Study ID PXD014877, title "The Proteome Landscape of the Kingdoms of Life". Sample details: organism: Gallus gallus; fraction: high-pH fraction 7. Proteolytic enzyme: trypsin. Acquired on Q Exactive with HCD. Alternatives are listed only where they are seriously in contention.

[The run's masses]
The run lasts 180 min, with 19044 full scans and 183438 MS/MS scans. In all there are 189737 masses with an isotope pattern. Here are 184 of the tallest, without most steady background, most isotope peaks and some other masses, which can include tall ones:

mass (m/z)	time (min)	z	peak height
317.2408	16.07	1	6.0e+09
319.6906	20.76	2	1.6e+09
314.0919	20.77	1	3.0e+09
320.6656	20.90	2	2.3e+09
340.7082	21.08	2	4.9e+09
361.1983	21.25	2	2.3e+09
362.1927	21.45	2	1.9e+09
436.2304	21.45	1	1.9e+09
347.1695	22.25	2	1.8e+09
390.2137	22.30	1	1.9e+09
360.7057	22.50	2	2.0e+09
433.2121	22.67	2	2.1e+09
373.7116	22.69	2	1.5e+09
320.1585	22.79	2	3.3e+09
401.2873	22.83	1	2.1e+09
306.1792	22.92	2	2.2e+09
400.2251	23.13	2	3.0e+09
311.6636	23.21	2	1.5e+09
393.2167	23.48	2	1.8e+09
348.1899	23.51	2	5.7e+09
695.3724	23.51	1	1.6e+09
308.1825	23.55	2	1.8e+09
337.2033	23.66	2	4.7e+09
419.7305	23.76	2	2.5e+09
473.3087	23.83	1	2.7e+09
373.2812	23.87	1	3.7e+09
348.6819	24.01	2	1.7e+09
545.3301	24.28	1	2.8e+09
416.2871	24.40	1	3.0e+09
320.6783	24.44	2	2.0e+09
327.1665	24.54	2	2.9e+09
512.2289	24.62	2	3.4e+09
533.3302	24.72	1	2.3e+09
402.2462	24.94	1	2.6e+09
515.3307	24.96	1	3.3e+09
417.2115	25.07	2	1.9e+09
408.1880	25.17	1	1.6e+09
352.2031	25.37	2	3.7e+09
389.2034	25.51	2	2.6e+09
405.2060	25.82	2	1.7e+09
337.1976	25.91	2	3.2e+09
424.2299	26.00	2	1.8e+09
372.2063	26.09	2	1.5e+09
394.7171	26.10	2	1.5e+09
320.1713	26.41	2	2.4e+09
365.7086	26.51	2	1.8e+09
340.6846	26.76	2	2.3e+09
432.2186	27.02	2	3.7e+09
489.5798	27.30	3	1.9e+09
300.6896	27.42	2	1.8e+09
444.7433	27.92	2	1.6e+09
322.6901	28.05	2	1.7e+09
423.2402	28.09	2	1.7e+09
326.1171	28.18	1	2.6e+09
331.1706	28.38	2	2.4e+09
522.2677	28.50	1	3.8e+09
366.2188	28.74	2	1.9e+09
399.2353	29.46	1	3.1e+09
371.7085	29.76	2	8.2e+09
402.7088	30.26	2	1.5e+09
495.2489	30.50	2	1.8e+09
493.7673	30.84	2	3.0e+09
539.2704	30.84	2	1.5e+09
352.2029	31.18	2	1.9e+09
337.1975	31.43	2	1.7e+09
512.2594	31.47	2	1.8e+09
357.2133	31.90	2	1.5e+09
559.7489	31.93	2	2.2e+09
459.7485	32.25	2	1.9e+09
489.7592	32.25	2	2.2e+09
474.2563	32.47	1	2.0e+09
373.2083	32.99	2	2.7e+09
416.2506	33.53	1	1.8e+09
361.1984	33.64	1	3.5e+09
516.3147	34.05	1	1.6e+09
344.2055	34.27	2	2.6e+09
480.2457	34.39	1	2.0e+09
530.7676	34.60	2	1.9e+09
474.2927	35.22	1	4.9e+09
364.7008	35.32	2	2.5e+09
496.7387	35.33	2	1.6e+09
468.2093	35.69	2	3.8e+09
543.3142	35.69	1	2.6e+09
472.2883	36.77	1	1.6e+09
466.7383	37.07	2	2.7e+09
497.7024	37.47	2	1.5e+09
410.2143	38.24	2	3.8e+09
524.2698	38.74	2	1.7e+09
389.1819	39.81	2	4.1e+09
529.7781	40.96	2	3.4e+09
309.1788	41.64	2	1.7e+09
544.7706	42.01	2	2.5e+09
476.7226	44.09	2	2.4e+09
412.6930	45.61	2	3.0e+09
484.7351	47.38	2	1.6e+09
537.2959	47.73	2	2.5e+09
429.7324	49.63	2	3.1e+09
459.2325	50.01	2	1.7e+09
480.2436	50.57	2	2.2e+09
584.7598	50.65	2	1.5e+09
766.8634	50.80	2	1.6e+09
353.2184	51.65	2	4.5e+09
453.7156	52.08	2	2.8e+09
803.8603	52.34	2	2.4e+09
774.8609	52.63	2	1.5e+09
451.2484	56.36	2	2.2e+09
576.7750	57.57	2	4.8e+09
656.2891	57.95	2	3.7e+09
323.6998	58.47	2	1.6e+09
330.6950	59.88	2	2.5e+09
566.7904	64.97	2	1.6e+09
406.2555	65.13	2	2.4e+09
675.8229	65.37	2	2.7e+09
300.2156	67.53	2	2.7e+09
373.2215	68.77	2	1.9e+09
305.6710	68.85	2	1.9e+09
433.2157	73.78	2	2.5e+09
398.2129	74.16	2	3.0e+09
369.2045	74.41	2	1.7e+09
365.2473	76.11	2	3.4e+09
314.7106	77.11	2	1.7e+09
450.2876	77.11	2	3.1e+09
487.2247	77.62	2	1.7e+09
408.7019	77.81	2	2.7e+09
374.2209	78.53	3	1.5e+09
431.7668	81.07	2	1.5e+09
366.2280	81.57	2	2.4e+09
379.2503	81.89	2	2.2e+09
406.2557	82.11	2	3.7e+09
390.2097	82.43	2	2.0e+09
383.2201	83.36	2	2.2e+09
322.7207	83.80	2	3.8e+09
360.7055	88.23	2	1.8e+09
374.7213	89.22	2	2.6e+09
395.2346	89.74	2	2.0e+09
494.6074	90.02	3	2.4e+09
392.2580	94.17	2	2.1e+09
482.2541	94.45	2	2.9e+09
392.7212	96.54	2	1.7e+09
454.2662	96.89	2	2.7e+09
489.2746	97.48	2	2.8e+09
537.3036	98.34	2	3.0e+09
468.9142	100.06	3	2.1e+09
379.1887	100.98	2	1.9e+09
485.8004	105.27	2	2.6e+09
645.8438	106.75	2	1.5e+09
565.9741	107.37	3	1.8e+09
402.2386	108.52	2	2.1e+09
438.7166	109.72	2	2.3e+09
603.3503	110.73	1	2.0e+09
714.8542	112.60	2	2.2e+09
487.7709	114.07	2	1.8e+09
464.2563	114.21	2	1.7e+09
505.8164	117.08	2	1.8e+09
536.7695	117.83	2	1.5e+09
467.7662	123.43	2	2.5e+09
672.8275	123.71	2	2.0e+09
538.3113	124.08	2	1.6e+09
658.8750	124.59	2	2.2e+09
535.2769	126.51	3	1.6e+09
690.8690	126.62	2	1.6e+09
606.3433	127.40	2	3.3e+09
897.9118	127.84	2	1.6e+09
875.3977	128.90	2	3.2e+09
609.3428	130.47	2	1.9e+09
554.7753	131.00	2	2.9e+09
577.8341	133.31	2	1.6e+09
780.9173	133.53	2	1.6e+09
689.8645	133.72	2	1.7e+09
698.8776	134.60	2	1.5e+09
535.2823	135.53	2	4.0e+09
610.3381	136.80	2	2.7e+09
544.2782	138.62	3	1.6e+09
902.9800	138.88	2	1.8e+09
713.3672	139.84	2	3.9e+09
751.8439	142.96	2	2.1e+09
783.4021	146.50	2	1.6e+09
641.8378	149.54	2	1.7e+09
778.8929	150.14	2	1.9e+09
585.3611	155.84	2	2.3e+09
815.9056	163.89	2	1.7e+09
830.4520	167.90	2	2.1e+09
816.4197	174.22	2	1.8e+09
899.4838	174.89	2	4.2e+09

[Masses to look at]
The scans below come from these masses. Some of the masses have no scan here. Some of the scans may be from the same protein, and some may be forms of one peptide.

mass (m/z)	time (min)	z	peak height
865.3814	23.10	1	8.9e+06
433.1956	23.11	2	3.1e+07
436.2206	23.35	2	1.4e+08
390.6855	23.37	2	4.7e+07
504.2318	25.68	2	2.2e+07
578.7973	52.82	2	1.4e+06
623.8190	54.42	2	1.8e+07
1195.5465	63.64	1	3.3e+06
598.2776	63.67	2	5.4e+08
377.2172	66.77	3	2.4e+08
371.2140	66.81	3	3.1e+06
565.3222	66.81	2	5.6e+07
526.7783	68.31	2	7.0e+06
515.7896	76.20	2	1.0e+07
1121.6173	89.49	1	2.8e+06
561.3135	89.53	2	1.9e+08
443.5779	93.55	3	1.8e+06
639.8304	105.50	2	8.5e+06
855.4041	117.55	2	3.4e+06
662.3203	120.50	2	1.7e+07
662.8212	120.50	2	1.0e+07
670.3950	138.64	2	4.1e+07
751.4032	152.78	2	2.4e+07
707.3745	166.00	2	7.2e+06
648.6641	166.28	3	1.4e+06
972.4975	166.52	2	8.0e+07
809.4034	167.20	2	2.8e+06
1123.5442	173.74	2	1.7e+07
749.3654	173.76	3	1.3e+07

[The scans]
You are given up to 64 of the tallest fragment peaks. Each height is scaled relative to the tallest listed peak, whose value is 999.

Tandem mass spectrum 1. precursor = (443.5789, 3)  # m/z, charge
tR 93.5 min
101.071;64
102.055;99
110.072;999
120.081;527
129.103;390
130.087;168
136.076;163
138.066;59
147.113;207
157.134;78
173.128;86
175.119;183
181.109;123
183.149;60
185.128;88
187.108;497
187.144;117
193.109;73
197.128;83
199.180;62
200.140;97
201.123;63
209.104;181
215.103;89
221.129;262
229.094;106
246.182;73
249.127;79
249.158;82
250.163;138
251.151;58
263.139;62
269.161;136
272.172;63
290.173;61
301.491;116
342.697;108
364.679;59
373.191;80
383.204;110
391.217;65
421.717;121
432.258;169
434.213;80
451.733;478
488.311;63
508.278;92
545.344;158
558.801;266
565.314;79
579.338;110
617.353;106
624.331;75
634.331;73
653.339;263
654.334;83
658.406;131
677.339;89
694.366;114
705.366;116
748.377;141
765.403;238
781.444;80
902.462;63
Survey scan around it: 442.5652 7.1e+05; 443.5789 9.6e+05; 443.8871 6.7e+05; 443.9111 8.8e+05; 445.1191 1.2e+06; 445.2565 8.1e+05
Fragment ions:
110.072 imm H
120.081 imm F
129.103 y1-18
147.113 y1
130.087 y1-17
694.366 b5-18
617.353 y5
102.055 imm E
434.213 b3-18
565.314 b4
246.182 y2
488.311 y4
First choice: HK[+57.0215]ELFEELVK
Confidence in the match: 60%
Also possible: H[+57.0215]KELFEELVK (5%); HKE[+57.0215]LFEELVK (5%)
Protein: Adenosine kinase (ADK, A0A8V0ZQ20), if the peptide is right

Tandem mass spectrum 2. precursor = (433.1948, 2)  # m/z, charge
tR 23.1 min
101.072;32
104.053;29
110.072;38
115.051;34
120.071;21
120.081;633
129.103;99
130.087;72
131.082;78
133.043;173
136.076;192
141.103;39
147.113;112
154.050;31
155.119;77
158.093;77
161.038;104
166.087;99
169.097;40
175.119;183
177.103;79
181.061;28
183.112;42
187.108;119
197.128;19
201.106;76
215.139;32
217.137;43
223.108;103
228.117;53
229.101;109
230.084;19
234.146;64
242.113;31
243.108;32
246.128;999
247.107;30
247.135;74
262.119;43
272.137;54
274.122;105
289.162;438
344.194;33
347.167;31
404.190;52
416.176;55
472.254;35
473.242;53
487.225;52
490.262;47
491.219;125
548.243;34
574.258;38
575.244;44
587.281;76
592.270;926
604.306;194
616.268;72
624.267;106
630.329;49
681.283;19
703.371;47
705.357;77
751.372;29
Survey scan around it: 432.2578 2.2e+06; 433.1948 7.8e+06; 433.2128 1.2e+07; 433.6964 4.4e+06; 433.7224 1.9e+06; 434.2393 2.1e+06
Fragment ions:
246.128 a2
592.270 y5
289.162 y2
175.119 y1
133.043 a1
491.219 y4
274.122 b2
158.093 y1-17
705.357 y6
272.137 y2-17
404.190 y3
575.244 y5-17
574.258 y5-18
215.139 internal-IT
197.128 internal-IT-18
First choice: C[+57.0215]ITSDNR
Confidence in the match: 99%
Protein: Adenosine kinase (ADK, A0A8V0ZQ20)

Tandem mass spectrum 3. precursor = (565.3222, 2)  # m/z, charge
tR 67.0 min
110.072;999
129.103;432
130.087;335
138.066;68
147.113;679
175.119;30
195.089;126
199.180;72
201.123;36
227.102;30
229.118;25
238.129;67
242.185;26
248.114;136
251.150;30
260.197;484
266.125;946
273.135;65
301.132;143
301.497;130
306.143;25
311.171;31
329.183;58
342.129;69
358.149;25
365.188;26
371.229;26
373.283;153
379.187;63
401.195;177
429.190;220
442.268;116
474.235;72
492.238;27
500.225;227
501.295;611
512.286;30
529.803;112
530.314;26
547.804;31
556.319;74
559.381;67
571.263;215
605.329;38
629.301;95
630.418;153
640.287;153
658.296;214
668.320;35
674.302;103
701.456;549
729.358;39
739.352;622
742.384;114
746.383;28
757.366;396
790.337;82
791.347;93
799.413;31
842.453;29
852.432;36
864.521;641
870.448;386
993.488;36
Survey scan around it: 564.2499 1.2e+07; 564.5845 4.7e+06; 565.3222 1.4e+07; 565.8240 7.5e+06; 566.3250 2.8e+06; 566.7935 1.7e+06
Fragment ions:
110.072 imm H
266.125 b3
147.113 y1
864.521 y8
739.352 b8-18
501.295 y9^2
701.456 y7
260.197 y2
129.103 y1-18
757.366 b8
870.448 b9
130.087 y1-17
500.225 b5
429.190 b4
571.263 b6
658.296 b7
401.195 a4
630.418 y6
373.283 y3
640.287 b7-18
301.132 internal-HY
248.114 b3-18
195.089 internal-GH
529.803 y10^2
556.319 p-18^2
559.381 y5
238.129 a3
273.135 internal-HY-28
379.187 b8^2
329.183 internal-AASV
852.432 b9-18
842.453 a9
371.229 internal-ASVI
242.185 y2-18
306.143 internal-YAA
358.149 internal-GHY
First choice: AGHYAASVIIK
Confidence in the match: 99%
Protein: Adenosine kinase (ADK, A0A8V0ZQ20)

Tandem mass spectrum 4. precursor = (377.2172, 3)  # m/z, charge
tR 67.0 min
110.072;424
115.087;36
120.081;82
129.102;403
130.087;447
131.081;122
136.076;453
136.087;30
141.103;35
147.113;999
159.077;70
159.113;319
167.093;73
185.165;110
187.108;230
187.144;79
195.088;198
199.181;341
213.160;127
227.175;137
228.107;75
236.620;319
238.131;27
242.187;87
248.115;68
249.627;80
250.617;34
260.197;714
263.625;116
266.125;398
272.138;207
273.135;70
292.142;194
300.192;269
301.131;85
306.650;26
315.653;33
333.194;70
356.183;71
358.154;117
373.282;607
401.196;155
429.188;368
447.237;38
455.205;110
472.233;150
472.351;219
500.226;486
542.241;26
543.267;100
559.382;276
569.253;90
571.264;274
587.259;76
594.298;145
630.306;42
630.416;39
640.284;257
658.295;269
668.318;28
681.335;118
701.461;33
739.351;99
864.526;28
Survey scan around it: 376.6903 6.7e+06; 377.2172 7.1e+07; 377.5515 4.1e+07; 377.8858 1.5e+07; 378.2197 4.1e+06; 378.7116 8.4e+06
Same neutral mass as scan 3, at another charge and at about the same time. The peaks in common include that scan's b7, y1, y2, y3, y5, y6, y7 and y8.
Fragment ions:
147.113 y1
260.197 y2
373.282 y3
500.226 b5
136.076 imm Y
130.087 y1-17
110.072 imm H
129.102 y1-18
266.125 b3
429.188 b4
199.181 internal-II-28
159.113 internal-SV-28
559.382 y5
571.264 b6
658.295 b7
300.192 internal-SVI
640.284 b7-18
187.108 internal-SV
472.351 y4
195.088 internal-GH
401.196 a4
472.233 a5
227.175 internal-II
213.160 internal-VI
131.081 internal-AS-28
358.154 internal-GHY
185.165 internal-VI-28
543.267 a6
739.351 b8-18
242.187 y2-18
301.131 internal-HY
187.144 y3^2
167.093 internal-GH-28
159.077 internal-AS
273.135 internal-HY-28
248.115 b3-18
630.416 y6
250.617 b5^2
701.461 y7
864.526 y8
238.131 a3
First choice: AGHYAASVIIK
Confidence in the match: 99%
Protein: Adenosine kinase (ADK, A0A8V0ZQ20)

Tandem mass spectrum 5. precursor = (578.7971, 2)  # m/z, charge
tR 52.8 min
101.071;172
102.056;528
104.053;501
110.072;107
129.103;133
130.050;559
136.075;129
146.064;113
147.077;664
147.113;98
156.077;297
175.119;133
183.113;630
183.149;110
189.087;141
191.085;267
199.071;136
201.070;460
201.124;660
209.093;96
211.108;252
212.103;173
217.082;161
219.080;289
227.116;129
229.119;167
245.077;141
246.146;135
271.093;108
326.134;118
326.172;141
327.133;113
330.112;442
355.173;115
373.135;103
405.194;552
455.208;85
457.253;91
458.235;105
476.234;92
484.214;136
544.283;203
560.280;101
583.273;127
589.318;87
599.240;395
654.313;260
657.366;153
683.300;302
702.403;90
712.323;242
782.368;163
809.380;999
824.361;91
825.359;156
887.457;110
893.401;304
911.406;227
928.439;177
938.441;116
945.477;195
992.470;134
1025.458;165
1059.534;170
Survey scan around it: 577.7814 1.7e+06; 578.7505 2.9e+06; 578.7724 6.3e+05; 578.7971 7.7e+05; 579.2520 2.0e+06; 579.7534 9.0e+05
Fragment ions:
405.194 y3
102.056 imm E
212.103 b2
101.071 imm Q
1059.534 y9
992.470 b9-18
129.103 y1-18
327.133 b3
147.113 y1
476.234 y4
702.403 y6
589.318 y5
First choice: PNDQILAEEK
Confidence in the match: 90%
Protein: Adenosine kinase (ADK, A0A8V0ZQ20)

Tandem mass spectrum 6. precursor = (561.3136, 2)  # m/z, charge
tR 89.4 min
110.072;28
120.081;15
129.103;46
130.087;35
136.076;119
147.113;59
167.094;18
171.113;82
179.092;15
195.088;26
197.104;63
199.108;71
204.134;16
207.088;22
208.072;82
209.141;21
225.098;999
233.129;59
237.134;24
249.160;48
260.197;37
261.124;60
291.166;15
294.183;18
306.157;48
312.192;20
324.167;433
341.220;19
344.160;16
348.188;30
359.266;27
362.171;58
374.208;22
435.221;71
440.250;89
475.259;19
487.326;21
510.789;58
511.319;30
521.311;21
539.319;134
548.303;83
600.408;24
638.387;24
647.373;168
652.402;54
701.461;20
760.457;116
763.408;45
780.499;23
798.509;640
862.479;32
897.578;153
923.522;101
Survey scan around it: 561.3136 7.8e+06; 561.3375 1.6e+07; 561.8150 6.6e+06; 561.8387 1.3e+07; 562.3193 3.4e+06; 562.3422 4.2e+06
Fragment ions:
647.373 y7
136.076 imm Y
760.457 y8
923.522 y9
548.303 y6
171.113 a2
199.108 b2
435.221 y5
147.113 y1
510.789 y10^2
362.171 b3
129.103 y1-18
130.087 y1-17
348.188 y4
374.208 internal-PYI
475.259 b4
344.160 b3-18
204.134 y2
291.166 y3
First choice: TPYIVLSGSGK
Confidence in the match: 99%
Protein: U4/U6.U5 tri-snRNP-associated protein 1 (SART1, O43290, Homo sapiens)

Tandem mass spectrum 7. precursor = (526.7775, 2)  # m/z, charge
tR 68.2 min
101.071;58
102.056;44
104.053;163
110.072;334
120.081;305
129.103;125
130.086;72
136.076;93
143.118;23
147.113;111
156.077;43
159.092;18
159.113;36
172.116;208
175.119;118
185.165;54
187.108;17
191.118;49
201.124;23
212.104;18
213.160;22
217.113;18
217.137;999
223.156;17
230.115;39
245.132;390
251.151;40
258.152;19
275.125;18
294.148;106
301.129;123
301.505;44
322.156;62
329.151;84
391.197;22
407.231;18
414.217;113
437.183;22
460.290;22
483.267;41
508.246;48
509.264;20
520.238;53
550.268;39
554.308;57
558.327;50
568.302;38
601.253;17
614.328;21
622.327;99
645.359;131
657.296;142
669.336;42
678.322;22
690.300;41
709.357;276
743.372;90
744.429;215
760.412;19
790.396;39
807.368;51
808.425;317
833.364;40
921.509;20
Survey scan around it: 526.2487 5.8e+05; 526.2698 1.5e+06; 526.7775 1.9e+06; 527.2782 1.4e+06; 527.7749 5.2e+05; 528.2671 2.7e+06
Fragment ions:
217.137 a2
245.132 b2
808.425 y8
709.357 y7
744.429 y8-64
104.053 imm M
645.359 y7-64
129.103 y1-18
147.113 y1
294.148 y2
622.327 y6
130.086 y1-17
185.165 internal-IV-28
558.327 y6-64
159.113 internal-VS-28
213.160 internal-IV
921.509 y9
407.231 y3
187.108 internal-VS
First choice: MIVSGSAIM[+15.9949]K
Confidence in the match: 99%
Protein: Ribulose-phosphate 3-epimerase (RPEL1, A0A8V0Y4F2)

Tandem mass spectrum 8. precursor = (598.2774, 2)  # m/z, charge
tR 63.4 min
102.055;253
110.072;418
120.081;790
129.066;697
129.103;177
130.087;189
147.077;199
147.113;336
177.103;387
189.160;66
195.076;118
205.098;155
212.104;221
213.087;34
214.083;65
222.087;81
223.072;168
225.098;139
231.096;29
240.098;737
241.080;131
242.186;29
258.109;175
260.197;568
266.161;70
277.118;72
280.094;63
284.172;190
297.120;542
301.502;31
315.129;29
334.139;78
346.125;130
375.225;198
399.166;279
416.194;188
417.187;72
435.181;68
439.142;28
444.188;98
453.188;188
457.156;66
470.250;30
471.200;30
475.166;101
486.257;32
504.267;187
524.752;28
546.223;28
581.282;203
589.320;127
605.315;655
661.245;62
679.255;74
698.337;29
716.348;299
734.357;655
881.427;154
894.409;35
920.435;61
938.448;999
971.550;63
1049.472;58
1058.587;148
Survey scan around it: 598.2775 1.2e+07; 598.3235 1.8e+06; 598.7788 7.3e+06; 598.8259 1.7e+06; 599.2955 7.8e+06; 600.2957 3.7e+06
Fragment ions:
938.448 y8
120.081 imm F
240.098 b2-18
734.357 y6
605.315 y5
260.197 y2
297.120 b3-18
177.103 internal-GF-28
147.113 y1
716.348 y6-18
102.055 a1
375.225 y3
130.087 y1-17
504.267 y4
129.103 y1-18
258.109 b2
205.098 internal-GF
881.427 y7
241.080 b2-17
346.125 internal-TED
475.166 internal-ETED
444.188 b4-18
334.139 internal-GFE
277.118 internal-FE
920.435 y8-18
1049.472 y9-17
213.087 internal-ET-18
486.257 y4-18
242.186 y2-18
231.096 internal-ET
315.129 b3
524.752 y9-18^2
First choice: EQGFETEDIK
Confidence in the match: 99%
Protein: Adenosine kinase (ADK, A0A8V0ZQ20)

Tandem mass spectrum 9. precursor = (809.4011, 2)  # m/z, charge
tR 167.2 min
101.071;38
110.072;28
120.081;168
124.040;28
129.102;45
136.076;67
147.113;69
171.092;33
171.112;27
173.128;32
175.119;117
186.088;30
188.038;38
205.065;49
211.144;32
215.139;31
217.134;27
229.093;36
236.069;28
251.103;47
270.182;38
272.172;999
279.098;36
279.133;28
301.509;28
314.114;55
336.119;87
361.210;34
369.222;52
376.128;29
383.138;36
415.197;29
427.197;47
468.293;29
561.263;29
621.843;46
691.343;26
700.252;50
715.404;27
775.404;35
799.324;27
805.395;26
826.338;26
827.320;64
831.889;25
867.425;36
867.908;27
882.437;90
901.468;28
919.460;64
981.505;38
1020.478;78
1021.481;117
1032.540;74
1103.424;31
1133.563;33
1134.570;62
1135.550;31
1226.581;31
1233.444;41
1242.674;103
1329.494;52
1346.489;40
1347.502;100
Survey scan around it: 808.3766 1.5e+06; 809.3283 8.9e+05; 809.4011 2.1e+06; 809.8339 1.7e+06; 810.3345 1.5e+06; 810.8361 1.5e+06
Fragment ions:
1242.674 y11
1032.540 y9
147.113 y1
919.460 y8
205.065 b2
621.843 y11^2
129.102 y1-18
361.210 y3
376.128 b4
691.343 y6
First choice: GM[+15.9949]GNPLLDIC[+57.0215]AVVDK
Confidence in the match: 90%
Protein: Adenosine kinase (ADK, A0A8V0ZQ20)

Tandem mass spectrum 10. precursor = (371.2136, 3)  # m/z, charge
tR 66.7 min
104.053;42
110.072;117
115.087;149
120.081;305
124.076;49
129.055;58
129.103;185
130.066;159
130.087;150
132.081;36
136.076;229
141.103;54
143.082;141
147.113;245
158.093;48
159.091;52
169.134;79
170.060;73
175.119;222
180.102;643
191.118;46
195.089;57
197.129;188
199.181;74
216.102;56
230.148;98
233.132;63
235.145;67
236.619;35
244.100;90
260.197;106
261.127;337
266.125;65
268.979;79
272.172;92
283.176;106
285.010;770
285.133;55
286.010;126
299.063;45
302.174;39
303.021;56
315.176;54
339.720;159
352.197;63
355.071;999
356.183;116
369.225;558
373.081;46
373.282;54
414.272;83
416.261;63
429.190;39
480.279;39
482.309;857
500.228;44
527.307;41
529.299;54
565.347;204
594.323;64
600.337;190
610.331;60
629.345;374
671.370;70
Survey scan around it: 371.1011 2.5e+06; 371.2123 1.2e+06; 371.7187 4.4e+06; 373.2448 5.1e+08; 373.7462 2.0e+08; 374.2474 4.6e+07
Fragment ions:
147.113 y1
136.076 imm Y
129.103 y1-18
130.087 y1-17
110.072 imm H
260.197 y2
266.125 b3
373.282 y3
500.228 b5
429.190 b4
First choice: AGHYAAS[-18.0106]VIIK
Confidence in the match: 40%
Protein: Adenosine kinase (ADK, A0A8V0ZQ20), if the peptide is right

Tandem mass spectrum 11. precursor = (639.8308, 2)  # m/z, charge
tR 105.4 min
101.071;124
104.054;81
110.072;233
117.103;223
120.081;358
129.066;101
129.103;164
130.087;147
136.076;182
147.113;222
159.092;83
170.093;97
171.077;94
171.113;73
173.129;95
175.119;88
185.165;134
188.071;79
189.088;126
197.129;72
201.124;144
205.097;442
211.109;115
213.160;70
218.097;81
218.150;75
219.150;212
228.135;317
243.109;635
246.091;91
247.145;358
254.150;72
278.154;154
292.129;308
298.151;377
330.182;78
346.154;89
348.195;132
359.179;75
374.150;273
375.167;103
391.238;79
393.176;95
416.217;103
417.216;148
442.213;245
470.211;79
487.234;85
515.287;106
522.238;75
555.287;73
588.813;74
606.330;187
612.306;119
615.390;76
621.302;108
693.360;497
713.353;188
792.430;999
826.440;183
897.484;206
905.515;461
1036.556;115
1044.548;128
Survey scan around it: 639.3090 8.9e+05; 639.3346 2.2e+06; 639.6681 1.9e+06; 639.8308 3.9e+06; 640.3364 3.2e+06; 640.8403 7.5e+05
Fragment ions:
792.430 y8
243.109 b3
693.360 y7
905.515 y9
374.150 b4
147.113 y1
606.330 y6
129.103 y1-18
278.154 y2
130.087 y1-17
101.071 a2
1036.556 y10
129.066 b2
346.154 a4
487.234 b5
104.054 imm M
470.211 b5-17
391.238 y3
First choice: GANMIVSGSAIMK
Confidence in the match: 99%
Protein: Ribulose-phosphate 3-epimerase (RPEL1, A0A8V0Y4F2)

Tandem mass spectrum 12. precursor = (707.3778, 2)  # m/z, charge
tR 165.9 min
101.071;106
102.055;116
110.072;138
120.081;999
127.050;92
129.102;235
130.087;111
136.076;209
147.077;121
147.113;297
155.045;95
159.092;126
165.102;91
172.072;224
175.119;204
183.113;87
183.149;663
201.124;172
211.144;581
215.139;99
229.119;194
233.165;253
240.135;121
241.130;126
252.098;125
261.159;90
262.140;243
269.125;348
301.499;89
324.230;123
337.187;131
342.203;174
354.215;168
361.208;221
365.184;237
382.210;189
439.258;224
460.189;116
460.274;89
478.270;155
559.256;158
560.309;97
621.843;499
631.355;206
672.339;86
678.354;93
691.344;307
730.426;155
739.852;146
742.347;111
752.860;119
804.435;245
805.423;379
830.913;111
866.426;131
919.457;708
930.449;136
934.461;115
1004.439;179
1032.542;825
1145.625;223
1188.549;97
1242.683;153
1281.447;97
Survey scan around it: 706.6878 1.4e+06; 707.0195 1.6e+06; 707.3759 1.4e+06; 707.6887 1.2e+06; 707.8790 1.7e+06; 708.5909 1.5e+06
Against scan 9, this peptide measures about 204.05 Da lighter. Recurring here: scan 9's y1, y3, y6, y8, y9, y11 and y11^2.
Fragment ions:
1032.542 y9
919.457 y8
621.843 y11^2
269.125 b3
691.344 y6
147.113 y1
804.435 y7
262.140 y2
365.184 b4-17
129.102 y1-18
172.072 b2
439.258 internal-PLLD
1145.625 y10
361.208 y3
382.210 b4
342.203 internal-LLD
354.215 a4
478.270 b5-17
1242.683 y11
241.130 a3
252.098 b3-17
324.230 internal-PLL
460.189 internal-DIC[+57.0215]A
130.087 y1-17
155.045 b2-17
460.274 y4
First choice: GNPLLDIC[+57.0215]AVVDK
Confidence in the match: 90%
Protein: Adenosine kinase (ADK, A0A8V0ZQ20)

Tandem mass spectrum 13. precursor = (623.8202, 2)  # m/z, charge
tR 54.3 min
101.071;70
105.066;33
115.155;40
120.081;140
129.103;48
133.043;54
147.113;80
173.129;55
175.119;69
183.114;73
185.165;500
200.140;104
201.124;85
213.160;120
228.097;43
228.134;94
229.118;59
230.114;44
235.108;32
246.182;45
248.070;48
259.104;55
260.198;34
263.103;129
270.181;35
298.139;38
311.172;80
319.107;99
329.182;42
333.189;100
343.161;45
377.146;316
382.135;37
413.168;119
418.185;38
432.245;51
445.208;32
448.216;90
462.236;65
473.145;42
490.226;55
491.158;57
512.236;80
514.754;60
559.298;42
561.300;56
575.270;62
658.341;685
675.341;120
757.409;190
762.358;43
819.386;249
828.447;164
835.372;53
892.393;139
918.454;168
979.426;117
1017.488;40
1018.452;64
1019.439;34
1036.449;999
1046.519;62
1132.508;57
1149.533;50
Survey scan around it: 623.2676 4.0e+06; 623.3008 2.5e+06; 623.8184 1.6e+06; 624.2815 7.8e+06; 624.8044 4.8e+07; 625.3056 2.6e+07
Fragment ions:
819.386 y7
918.454 y8
201.124 b2
311.172 b3-18
183.114 b2-18
101.071 imm Q
175.119 y1
1046.519 y9
514.754 y9-18^2
173.129 a2
762.358 y6
329.182 b3
First choice: VTQVGSEEELR
Confidence in the match: 90%
Protein: Nuclear envelope integral membrane protein 1 (NEMP1, A0A8V1A9X4)
Likely also present: VIGSGC[+57.0215]NLDSAR (2+), giving b2 213.160, b3 270.181, y3 333.189, y4 448.216, y5 561.300, y6 675.341, y7 835.372, y8 892.393, y9 979.426, y10 1036.449, y11 1149.533

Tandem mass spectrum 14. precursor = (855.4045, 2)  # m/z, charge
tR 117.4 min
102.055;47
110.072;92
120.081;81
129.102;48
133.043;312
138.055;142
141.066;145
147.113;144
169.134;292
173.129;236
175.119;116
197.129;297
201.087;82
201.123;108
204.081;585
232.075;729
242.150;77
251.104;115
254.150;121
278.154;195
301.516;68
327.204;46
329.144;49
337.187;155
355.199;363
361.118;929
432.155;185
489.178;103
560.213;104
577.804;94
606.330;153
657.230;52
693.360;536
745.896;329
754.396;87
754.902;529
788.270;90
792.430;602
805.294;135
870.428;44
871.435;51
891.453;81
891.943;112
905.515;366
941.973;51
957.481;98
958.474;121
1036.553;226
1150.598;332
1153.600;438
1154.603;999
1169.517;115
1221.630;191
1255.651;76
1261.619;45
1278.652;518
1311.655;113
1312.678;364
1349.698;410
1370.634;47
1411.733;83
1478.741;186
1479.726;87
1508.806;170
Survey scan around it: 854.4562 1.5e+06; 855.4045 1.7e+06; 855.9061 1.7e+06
Compared with scan 11, the neutral mass is about 431.15 Da heavier. Shared peaks include that scan's y1, y2, y6, y7, y8, y9 and y10. Moved by the same mass: scan 11's b2 to 560.213 (b6 here), b4 to 805.294 (b8 here).
Fragment ions:
361.118 b3
232.075 b2
792.430 y8
204.081 a2
693.360 y7
1278.652 y13
1349.698 y14
905.515 y9
1150.598 y11
133.043 a1
1036.553 y10
278.154 y2
1221.630 y12
1478.741 y15
432.155 b4
606.330 y6
147.113 y1
805.294 b8
560.213 b6
489.178 b5
788.270 b8-17
201.087 internal-AE
657.230 b7-17
329.144 internal-AEAG
129.102 y1-18
102.055 imm E
1261.619 y13-17
First choice: C[+57.0215]AEAGANMIVSGSAIMK
Confidence in the match: 99%
Protein: Ribulose-phosphate 3-epimerase (RPEL1, A0A8V0Y4F2)

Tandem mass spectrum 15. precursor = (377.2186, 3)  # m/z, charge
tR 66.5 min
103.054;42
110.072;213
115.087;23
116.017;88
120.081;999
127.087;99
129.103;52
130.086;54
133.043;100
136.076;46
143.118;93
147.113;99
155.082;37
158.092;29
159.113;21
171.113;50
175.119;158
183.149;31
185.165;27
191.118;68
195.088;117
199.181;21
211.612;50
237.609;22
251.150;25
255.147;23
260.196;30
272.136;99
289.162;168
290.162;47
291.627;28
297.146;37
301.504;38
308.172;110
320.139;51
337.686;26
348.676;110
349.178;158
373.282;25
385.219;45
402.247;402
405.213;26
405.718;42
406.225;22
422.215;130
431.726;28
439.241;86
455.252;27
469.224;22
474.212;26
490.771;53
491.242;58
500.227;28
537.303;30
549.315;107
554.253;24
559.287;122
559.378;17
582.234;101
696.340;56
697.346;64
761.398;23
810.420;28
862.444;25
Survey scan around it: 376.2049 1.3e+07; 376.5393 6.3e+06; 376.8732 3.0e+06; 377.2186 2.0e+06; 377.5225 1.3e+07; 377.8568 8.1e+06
The same neutral mass as scan 3, at another charge. Recurring here: that scan's b5, y1, y2, y3 and y5.
Fragment ions:
110.072 imm H
147.113 y1
130.086 y1-17
129.103 y1-18
136.076 imm Y
260.196 y2
500.227 b5
373.282 y3
559.378 y5
First choice: AGHYAASVIIK
Confidence in the match: 60%
Protein: Adenosine kinase (ADK, A0A8V0ZQ20), if the peptide is right

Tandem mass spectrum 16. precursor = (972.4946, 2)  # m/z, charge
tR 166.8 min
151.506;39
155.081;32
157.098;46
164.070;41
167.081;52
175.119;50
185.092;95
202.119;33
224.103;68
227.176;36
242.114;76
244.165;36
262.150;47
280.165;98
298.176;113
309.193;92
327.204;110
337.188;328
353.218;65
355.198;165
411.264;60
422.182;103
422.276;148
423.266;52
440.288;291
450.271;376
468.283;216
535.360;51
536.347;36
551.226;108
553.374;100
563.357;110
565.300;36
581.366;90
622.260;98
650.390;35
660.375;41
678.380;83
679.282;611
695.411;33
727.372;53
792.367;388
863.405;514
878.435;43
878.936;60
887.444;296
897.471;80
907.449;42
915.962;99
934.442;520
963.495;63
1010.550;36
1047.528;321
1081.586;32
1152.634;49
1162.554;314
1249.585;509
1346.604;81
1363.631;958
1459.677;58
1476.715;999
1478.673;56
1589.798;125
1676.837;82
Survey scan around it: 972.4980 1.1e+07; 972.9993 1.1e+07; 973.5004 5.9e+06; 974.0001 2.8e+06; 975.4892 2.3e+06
Fragment ions:
1476.715 y14
1363.631 y13
679.282 y6
934.442 y9
863.405 y8
1249.585 y12
792.367 y7
450.271 b5-18
337.188 b4-18
1047.528 y10
1162.554 y11
887.444 y17^2
440.288 a5
468.283 b5
355.198 b4
1589.798 y15
298.176 internal-PSI
563.357 b6-18
327.204 a4
551.226 y4
422.182 y3
553.374 a6
915.962 y18^2
622.260 y5
280.165 internal-PSI-18
185.092 internal-PS
581.366 b6
678.380 b7-17
1676.837 y16
1346.604 y13-17
897.471 b9
242.114 internal-GPS
224.103 internal-GPS-18
963.495 p-18^2
411.264 internal-PSIL
878.936 y17-17^2
1459.677 y14-17
167.081 internal-PS-18
175.119 y1
1152.634 b12
262.150 y2
157.098 internal-PS-28
878.435 y17-18^2
907.449 y18-17^2
227.176 internal-IL
1010.550 b10
695.411 b7
155.081 internal-GP
1081.586 b11
First choice: IGPSILNSDLAALGAEC[+57.0215]SR
Confidence in the match: 99%
Protein: Ribulose-phosphate 3-epimerase (RPEL1, A0A8V0Y4F2)

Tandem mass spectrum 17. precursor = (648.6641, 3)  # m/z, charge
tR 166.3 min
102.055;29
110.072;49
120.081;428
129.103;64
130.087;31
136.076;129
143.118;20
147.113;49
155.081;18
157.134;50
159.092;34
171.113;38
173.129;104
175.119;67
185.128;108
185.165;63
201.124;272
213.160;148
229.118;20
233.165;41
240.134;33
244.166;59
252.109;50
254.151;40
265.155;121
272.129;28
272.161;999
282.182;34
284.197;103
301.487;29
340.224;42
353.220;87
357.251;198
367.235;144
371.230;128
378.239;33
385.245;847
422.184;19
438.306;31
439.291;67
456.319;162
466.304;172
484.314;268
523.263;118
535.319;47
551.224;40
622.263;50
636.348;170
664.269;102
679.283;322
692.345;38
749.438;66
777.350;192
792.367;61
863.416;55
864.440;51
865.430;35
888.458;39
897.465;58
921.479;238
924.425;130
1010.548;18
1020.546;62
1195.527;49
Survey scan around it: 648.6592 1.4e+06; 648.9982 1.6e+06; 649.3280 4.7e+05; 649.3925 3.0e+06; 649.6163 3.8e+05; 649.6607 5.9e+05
Same neutral mass as scan 16, in a different charge state and at about the same time. The peaks in common include that scan's b9, b10, y1, y3, y4, y5, y6 and y7.
Fragment ions:
679.283 y6
175.119 y1
792.367 y7
897.465 b9
622.263 y5
551.224 y4
171.113 b2
102.055 imm E
143.118 a2
422.184 y3
1010.548 b10
First choice: IGPSILNSDLAALGAEC[+57.0215]SR
Confidence in the match: 90%
Protein: Ribulose-phosphate 3-epimerase (RPEL1, A0A8V0Y4F2)

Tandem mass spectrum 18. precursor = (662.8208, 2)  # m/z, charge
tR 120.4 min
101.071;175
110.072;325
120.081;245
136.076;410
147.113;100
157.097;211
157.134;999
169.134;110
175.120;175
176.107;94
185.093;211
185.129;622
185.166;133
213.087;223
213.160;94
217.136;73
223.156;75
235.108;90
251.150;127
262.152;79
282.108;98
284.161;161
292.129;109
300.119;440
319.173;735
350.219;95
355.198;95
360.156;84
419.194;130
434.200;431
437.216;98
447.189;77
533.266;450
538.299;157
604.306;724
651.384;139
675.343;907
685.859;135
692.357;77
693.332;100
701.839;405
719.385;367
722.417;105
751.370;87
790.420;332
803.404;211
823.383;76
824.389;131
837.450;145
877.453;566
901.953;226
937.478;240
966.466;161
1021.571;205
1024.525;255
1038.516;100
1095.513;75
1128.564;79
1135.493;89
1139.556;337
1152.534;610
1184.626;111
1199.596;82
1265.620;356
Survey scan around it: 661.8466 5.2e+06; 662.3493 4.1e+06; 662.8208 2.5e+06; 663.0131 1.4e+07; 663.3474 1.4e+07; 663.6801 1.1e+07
Fragment ions:
877.453 y8
300.119 b3
719.385 y6
1139.556 y10
790.420 y7
1024.525 y9
120.081 imm F
157.097 a2
185.093 b2
175.120 y1
419.194 a4
282.108 b3-18
360.156 internal-PDF
262.152 y2
447.189 b4
First choice: SPDFSAWTAVSR at M+1
Confidence in the match: 99%
Protein: Nuclear envelope integral membrane protein 1 (NEMP1, A0A8V1A9X4)

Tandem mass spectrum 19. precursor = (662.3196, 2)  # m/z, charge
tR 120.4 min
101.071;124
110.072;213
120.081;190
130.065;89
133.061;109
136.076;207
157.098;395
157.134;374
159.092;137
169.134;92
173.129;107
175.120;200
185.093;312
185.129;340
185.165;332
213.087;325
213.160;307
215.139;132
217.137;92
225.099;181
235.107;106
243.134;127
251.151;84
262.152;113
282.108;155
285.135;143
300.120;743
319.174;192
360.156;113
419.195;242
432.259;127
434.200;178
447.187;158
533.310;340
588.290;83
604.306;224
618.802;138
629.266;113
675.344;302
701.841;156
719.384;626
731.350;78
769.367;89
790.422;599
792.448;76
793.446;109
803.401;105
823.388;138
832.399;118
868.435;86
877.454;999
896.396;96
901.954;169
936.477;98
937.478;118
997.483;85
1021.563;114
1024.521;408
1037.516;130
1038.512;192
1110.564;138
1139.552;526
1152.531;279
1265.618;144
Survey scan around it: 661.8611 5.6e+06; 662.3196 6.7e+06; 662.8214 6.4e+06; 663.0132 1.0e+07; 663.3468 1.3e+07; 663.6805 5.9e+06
Fragment ions:
877.454 y8
300.120 b3
719.384 y6
790.422 y7
1139.552 y10
1024.521 y9
157.098 a2
533.310 y5
213.087 internal-PD
185.093 b2
419.195 a4
175.120 y1
120.081 imm F
447.187 b4
282.108 b3-18
618.802 y11^2
159.092 imm W
432.259 y4
262.152 y2
360.156 internal-PDF
235.107 internal-FS
First choice: SPDFSAWTAVSR
Confidence in the match: 99%
Protein: Nuclear envelope integral membrane protein 1 (NEMP1, A0A8V1A9X4)
Likely also present: LASTLVHLGEYQAAVDSGR (3+), giving b2 185.129, y3 319.174, y4 434.200, y6 604.306, y7 675.344, y8 803.401, b10 1021.563, y11 1152.531, y12 1265.618

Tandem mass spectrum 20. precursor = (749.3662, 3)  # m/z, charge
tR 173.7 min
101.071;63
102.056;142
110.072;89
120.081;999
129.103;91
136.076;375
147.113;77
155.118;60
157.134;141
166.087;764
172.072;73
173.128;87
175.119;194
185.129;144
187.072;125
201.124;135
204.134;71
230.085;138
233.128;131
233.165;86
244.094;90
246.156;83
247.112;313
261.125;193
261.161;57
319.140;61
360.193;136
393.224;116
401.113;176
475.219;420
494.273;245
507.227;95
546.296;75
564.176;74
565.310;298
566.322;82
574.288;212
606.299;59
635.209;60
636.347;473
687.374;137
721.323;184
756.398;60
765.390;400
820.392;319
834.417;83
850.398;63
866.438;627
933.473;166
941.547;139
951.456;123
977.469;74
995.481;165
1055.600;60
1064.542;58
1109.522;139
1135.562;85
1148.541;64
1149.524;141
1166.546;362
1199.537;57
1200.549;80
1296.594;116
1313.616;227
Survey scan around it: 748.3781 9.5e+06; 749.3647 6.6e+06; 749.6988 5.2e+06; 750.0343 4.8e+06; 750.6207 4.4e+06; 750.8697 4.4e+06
Fragment ions:
120.081 imm F
866.438 y8
636.347 y6
475.219 internal-PYVD
765.390 y7
136.076 imm Y
1166.546 y11
820.392 b7
247.112 b2
565.310 y5
494.273 y4
1313.616 y12
574.288 internal-PYVDV
175.119 y1
261.125 internal-PY
721.323 b6
933.473 b8
995.481 y9
102.056 imm E
1149.524 y11-17
1109.522 y10
687.374 internal-PYVDVL
360.193 internal-PYV
233.128 internal-PY-28
393.224 y3
1296.594 y12-17
507.227 b4
244.094 internal-NE
233.165 internal-LF-28
246.156 y2
977.469 y9-18
172.072 internal-GN
1148.541 y11-18
319.140 internal-FGN
756.398 b7-64
606.299 b5
261.161 internal-LF
First choice: VM[+15.9949]PYVDVLFGNETEAATFAR
Confidence in the match: 99%
Protein: Adenosine kinase (ADK, A0A8V0ZQ20)

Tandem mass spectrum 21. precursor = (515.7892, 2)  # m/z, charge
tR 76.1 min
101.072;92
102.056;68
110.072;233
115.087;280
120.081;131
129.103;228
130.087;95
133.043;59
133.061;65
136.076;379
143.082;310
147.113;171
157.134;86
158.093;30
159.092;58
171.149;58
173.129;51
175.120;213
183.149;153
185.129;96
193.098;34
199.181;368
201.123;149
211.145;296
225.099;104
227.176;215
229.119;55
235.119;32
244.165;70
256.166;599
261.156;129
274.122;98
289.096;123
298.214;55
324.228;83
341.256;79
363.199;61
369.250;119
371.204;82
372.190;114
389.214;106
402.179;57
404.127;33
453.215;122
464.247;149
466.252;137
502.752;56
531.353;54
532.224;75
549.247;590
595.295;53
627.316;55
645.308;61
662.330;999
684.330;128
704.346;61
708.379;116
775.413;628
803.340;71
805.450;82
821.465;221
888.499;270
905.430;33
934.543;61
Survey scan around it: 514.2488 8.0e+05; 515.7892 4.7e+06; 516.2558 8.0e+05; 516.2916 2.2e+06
Fragment ions:
662.330 y5
775.413 y6
256.166 b3
549.247 y4
199.181 internal-LL-28
143.082 b2
115.087 a2
888.499 y7
129.103 y1-18
227.176 internal-LL
147.113 y1
261.156 y2
289.096 internal-C[+57.0215]Q
369.250 b4
372.190 y3-17
389.214 y3
274.122 internal-LC[+57.0215]
185.129 internal-AL
130.087 y1-17
101.072 imm Q
157.134 internal-AL-28
371.204 y3-18
341.256 a4
532.224 y4-17
645.308 y5-17
133.043 imm C(cam)
402.179 internal-LC[+57.0215]Q
298.214 internal-ALL
First choice: AALLLC[+57.0215]QNK
Confidence in the match: 99%
Protein: U4/U6.U5 tri-snRNP-associated protein 1 (SART1, O43290, Homo sapiens)

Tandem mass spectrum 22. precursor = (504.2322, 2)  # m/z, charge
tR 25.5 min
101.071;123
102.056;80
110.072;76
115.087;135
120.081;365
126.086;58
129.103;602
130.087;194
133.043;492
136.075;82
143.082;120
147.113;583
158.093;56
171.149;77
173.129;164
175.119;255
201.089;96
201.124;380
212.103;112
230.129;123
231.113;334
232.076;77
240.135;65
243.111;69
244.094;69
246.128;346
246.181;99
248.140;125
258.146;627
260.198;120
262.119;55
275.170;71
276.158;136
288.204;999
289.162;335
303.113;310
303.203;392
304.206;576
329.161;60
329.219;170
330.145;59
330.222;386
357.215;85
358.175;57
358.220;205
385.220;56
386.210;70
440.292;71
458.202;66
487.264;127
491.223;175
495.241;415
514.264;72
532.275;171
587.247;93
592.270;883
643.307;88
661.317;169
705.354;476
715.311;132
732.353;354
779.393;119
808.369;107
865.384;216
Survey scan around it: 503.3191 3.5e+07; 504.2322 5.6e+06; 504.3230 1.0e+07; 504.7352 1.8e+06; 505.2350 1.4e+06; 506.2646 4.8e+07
Relative to scan 2, this peptide measures about 142.07 Da heavier. Recurring here: that scan's y1, y2, y4, y5 and y6.
Fragment ions:
592.270 y5
133.043 imm C(cam)
705.354 y6
289.162 y2
303.113 b3
175.119 y1
865.384 y7
491.223 y4
115.087 a2
143.082 b2
158.093 y1-17
First choice: AAC[+57.0215]ITSDNR
Confidence in the match: 99%
Protein: Adenosine kinase (ADK, A0A8V0ZQ20)

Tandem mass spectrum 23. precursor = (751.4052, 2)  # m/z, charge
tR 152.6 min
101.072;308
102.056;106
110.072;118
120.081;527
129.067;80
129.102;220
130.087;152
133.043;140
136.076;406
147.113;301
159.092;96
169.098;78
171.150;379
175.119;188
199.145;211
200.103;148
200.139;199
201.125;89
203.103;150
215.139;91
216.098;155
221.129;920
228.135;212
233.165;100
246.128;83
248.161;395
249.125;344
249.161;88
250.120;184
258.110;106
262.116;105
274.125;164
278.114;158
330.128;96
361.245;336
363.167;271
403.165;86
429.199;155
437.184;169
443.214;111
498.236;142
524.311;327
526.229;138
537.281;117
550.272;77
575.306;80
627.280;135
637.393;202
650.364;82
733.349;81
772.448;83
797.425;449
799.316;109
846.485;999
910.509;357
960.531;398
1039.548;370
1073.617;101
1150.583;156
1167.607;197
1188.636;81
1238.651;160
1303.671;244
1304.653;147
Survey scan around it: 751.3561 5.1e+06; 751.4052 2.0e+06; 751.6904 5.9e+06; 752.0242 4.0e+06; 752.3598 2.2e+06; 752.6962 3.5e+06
Fragment ions:
846.485 y7
120.081 imm F
960.531 y8
171.150 a2
363.167 internal-NFT
1303.671 y11
199.145 b2
175.119 y1
429.199 b4
537.281 y4
443.214 internal-VDDL
1073.617 y9
330.128 internal-VDD
650.364 y5
1188.636 y10
First choice: VVDDLNPVLNFTR
Confidence in the match: 99%
Protein: RAD54-like 2 (S. cerevisiae) (RAD54L2, A0A8V1ABD1)

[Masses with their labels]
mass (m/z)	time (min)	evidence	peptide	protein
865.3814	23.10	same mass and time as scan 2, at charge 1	C[+57.0215]ITSDNR	ADK
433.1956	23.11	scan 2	C[+57.0215]ITSDNR	ADK
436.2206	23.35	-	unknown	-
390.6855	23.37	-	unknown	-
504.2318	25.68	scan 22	AAC[+57.0215]ITSDNR	ADK
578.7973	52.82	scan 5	PNDQILAEEK	ADK
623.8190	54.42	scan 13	VTQVGSEEELR	NEMP1
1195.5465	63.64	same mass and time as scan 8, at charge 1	EQGFETEDIK	ADK
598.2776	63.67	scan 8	EQGFETEDIK	ADK
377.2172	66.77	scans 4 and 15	AGHYAASVIIK	ADK
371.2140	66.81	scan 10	AGHYAAS[-18.0106]VIIK (only a guess)	ADK, if the peptide is right
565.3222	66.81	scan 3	AGHYAASVIIK	ADK
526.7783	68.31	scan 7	MIVSGSAIM[+15.9949]K	RPEL1
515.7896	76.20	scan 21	AALLLC[+57.0215]QNK	SART1
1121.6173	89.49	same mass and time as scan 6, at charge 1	TPYIVLSGSGK	SART1
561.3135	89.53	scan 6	TPYIVLSGSGK	SART1
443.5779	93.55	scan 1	HK[+57.0215]ELFEELVK (uncertain)	ADK, if the peptide is right
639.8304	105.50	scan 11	GANMIVSGSAIMK	RPEL1
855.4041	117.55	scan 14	C[+57.0215]AEAGANMIVSGSAIMK	RPEL1
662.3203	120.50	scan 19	SPDFSAWTAVSR	NEMP1
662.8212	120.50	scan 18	SPDFSAWTAVSR at M+1	NEMP1
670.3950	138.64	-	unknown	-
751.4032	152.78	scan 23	VVDDLNPVLNFTR	RAD54L2
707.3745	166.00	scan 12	GNPLLDIC[+57.0215]AVVDK	ADK
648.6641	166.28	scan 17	IGPSILNSDLAALGAEC[+57.0215]SR	RPEL1
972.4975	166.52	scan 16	IGPSILNSDLAALGAEC[+57.0215]SR	RPEL1
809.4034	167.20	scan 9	GM[+15.9949]GNPLLDIC[+57.0215]AVVDK	ADK
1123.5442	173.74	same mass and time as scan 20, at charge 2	VM[+15.9949]PYVDVLFGNETEAATFAR	ADK
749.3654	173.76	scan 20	VM[+15.9949]PYVDVLFGNETEAATFAR	ADK

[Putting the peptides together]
- Scans 2, 3, 4, 5, 8, 9, 12, 20 and 22: 8 peptides of Adenosine kinase (ADK, A0A8V0ZQ20). These scans cover residues 34-48, 58-67, 147-155, 236-265 and 345-355 of its 368 residues. Scans 1, 10 and 15 may belong here too.
- Scans 6 and 21: 2 peptides of U4/U6.U5 tri-snRNP-associated protein 1 (SART1, O43290, Homo sapiens). These scans cover residues 640-648 and 781-791 of its 800 residues.
- Scans 7, 11, 14, 16 and 17: 4 peptides of Ribulose-phosphate 3-epimerase (RPEL1, A0A8V0Y4F2). These scans cover residues 7-25 and 186-202 of its 234 residues.
- Scans 13, 18 and 19: 2 peptides of Nuclear envelope integral membrane protein 1 (NEMP1, A0A8V1A9X4). These scans cover residues 78-88 and 351-362 of its 430 residues.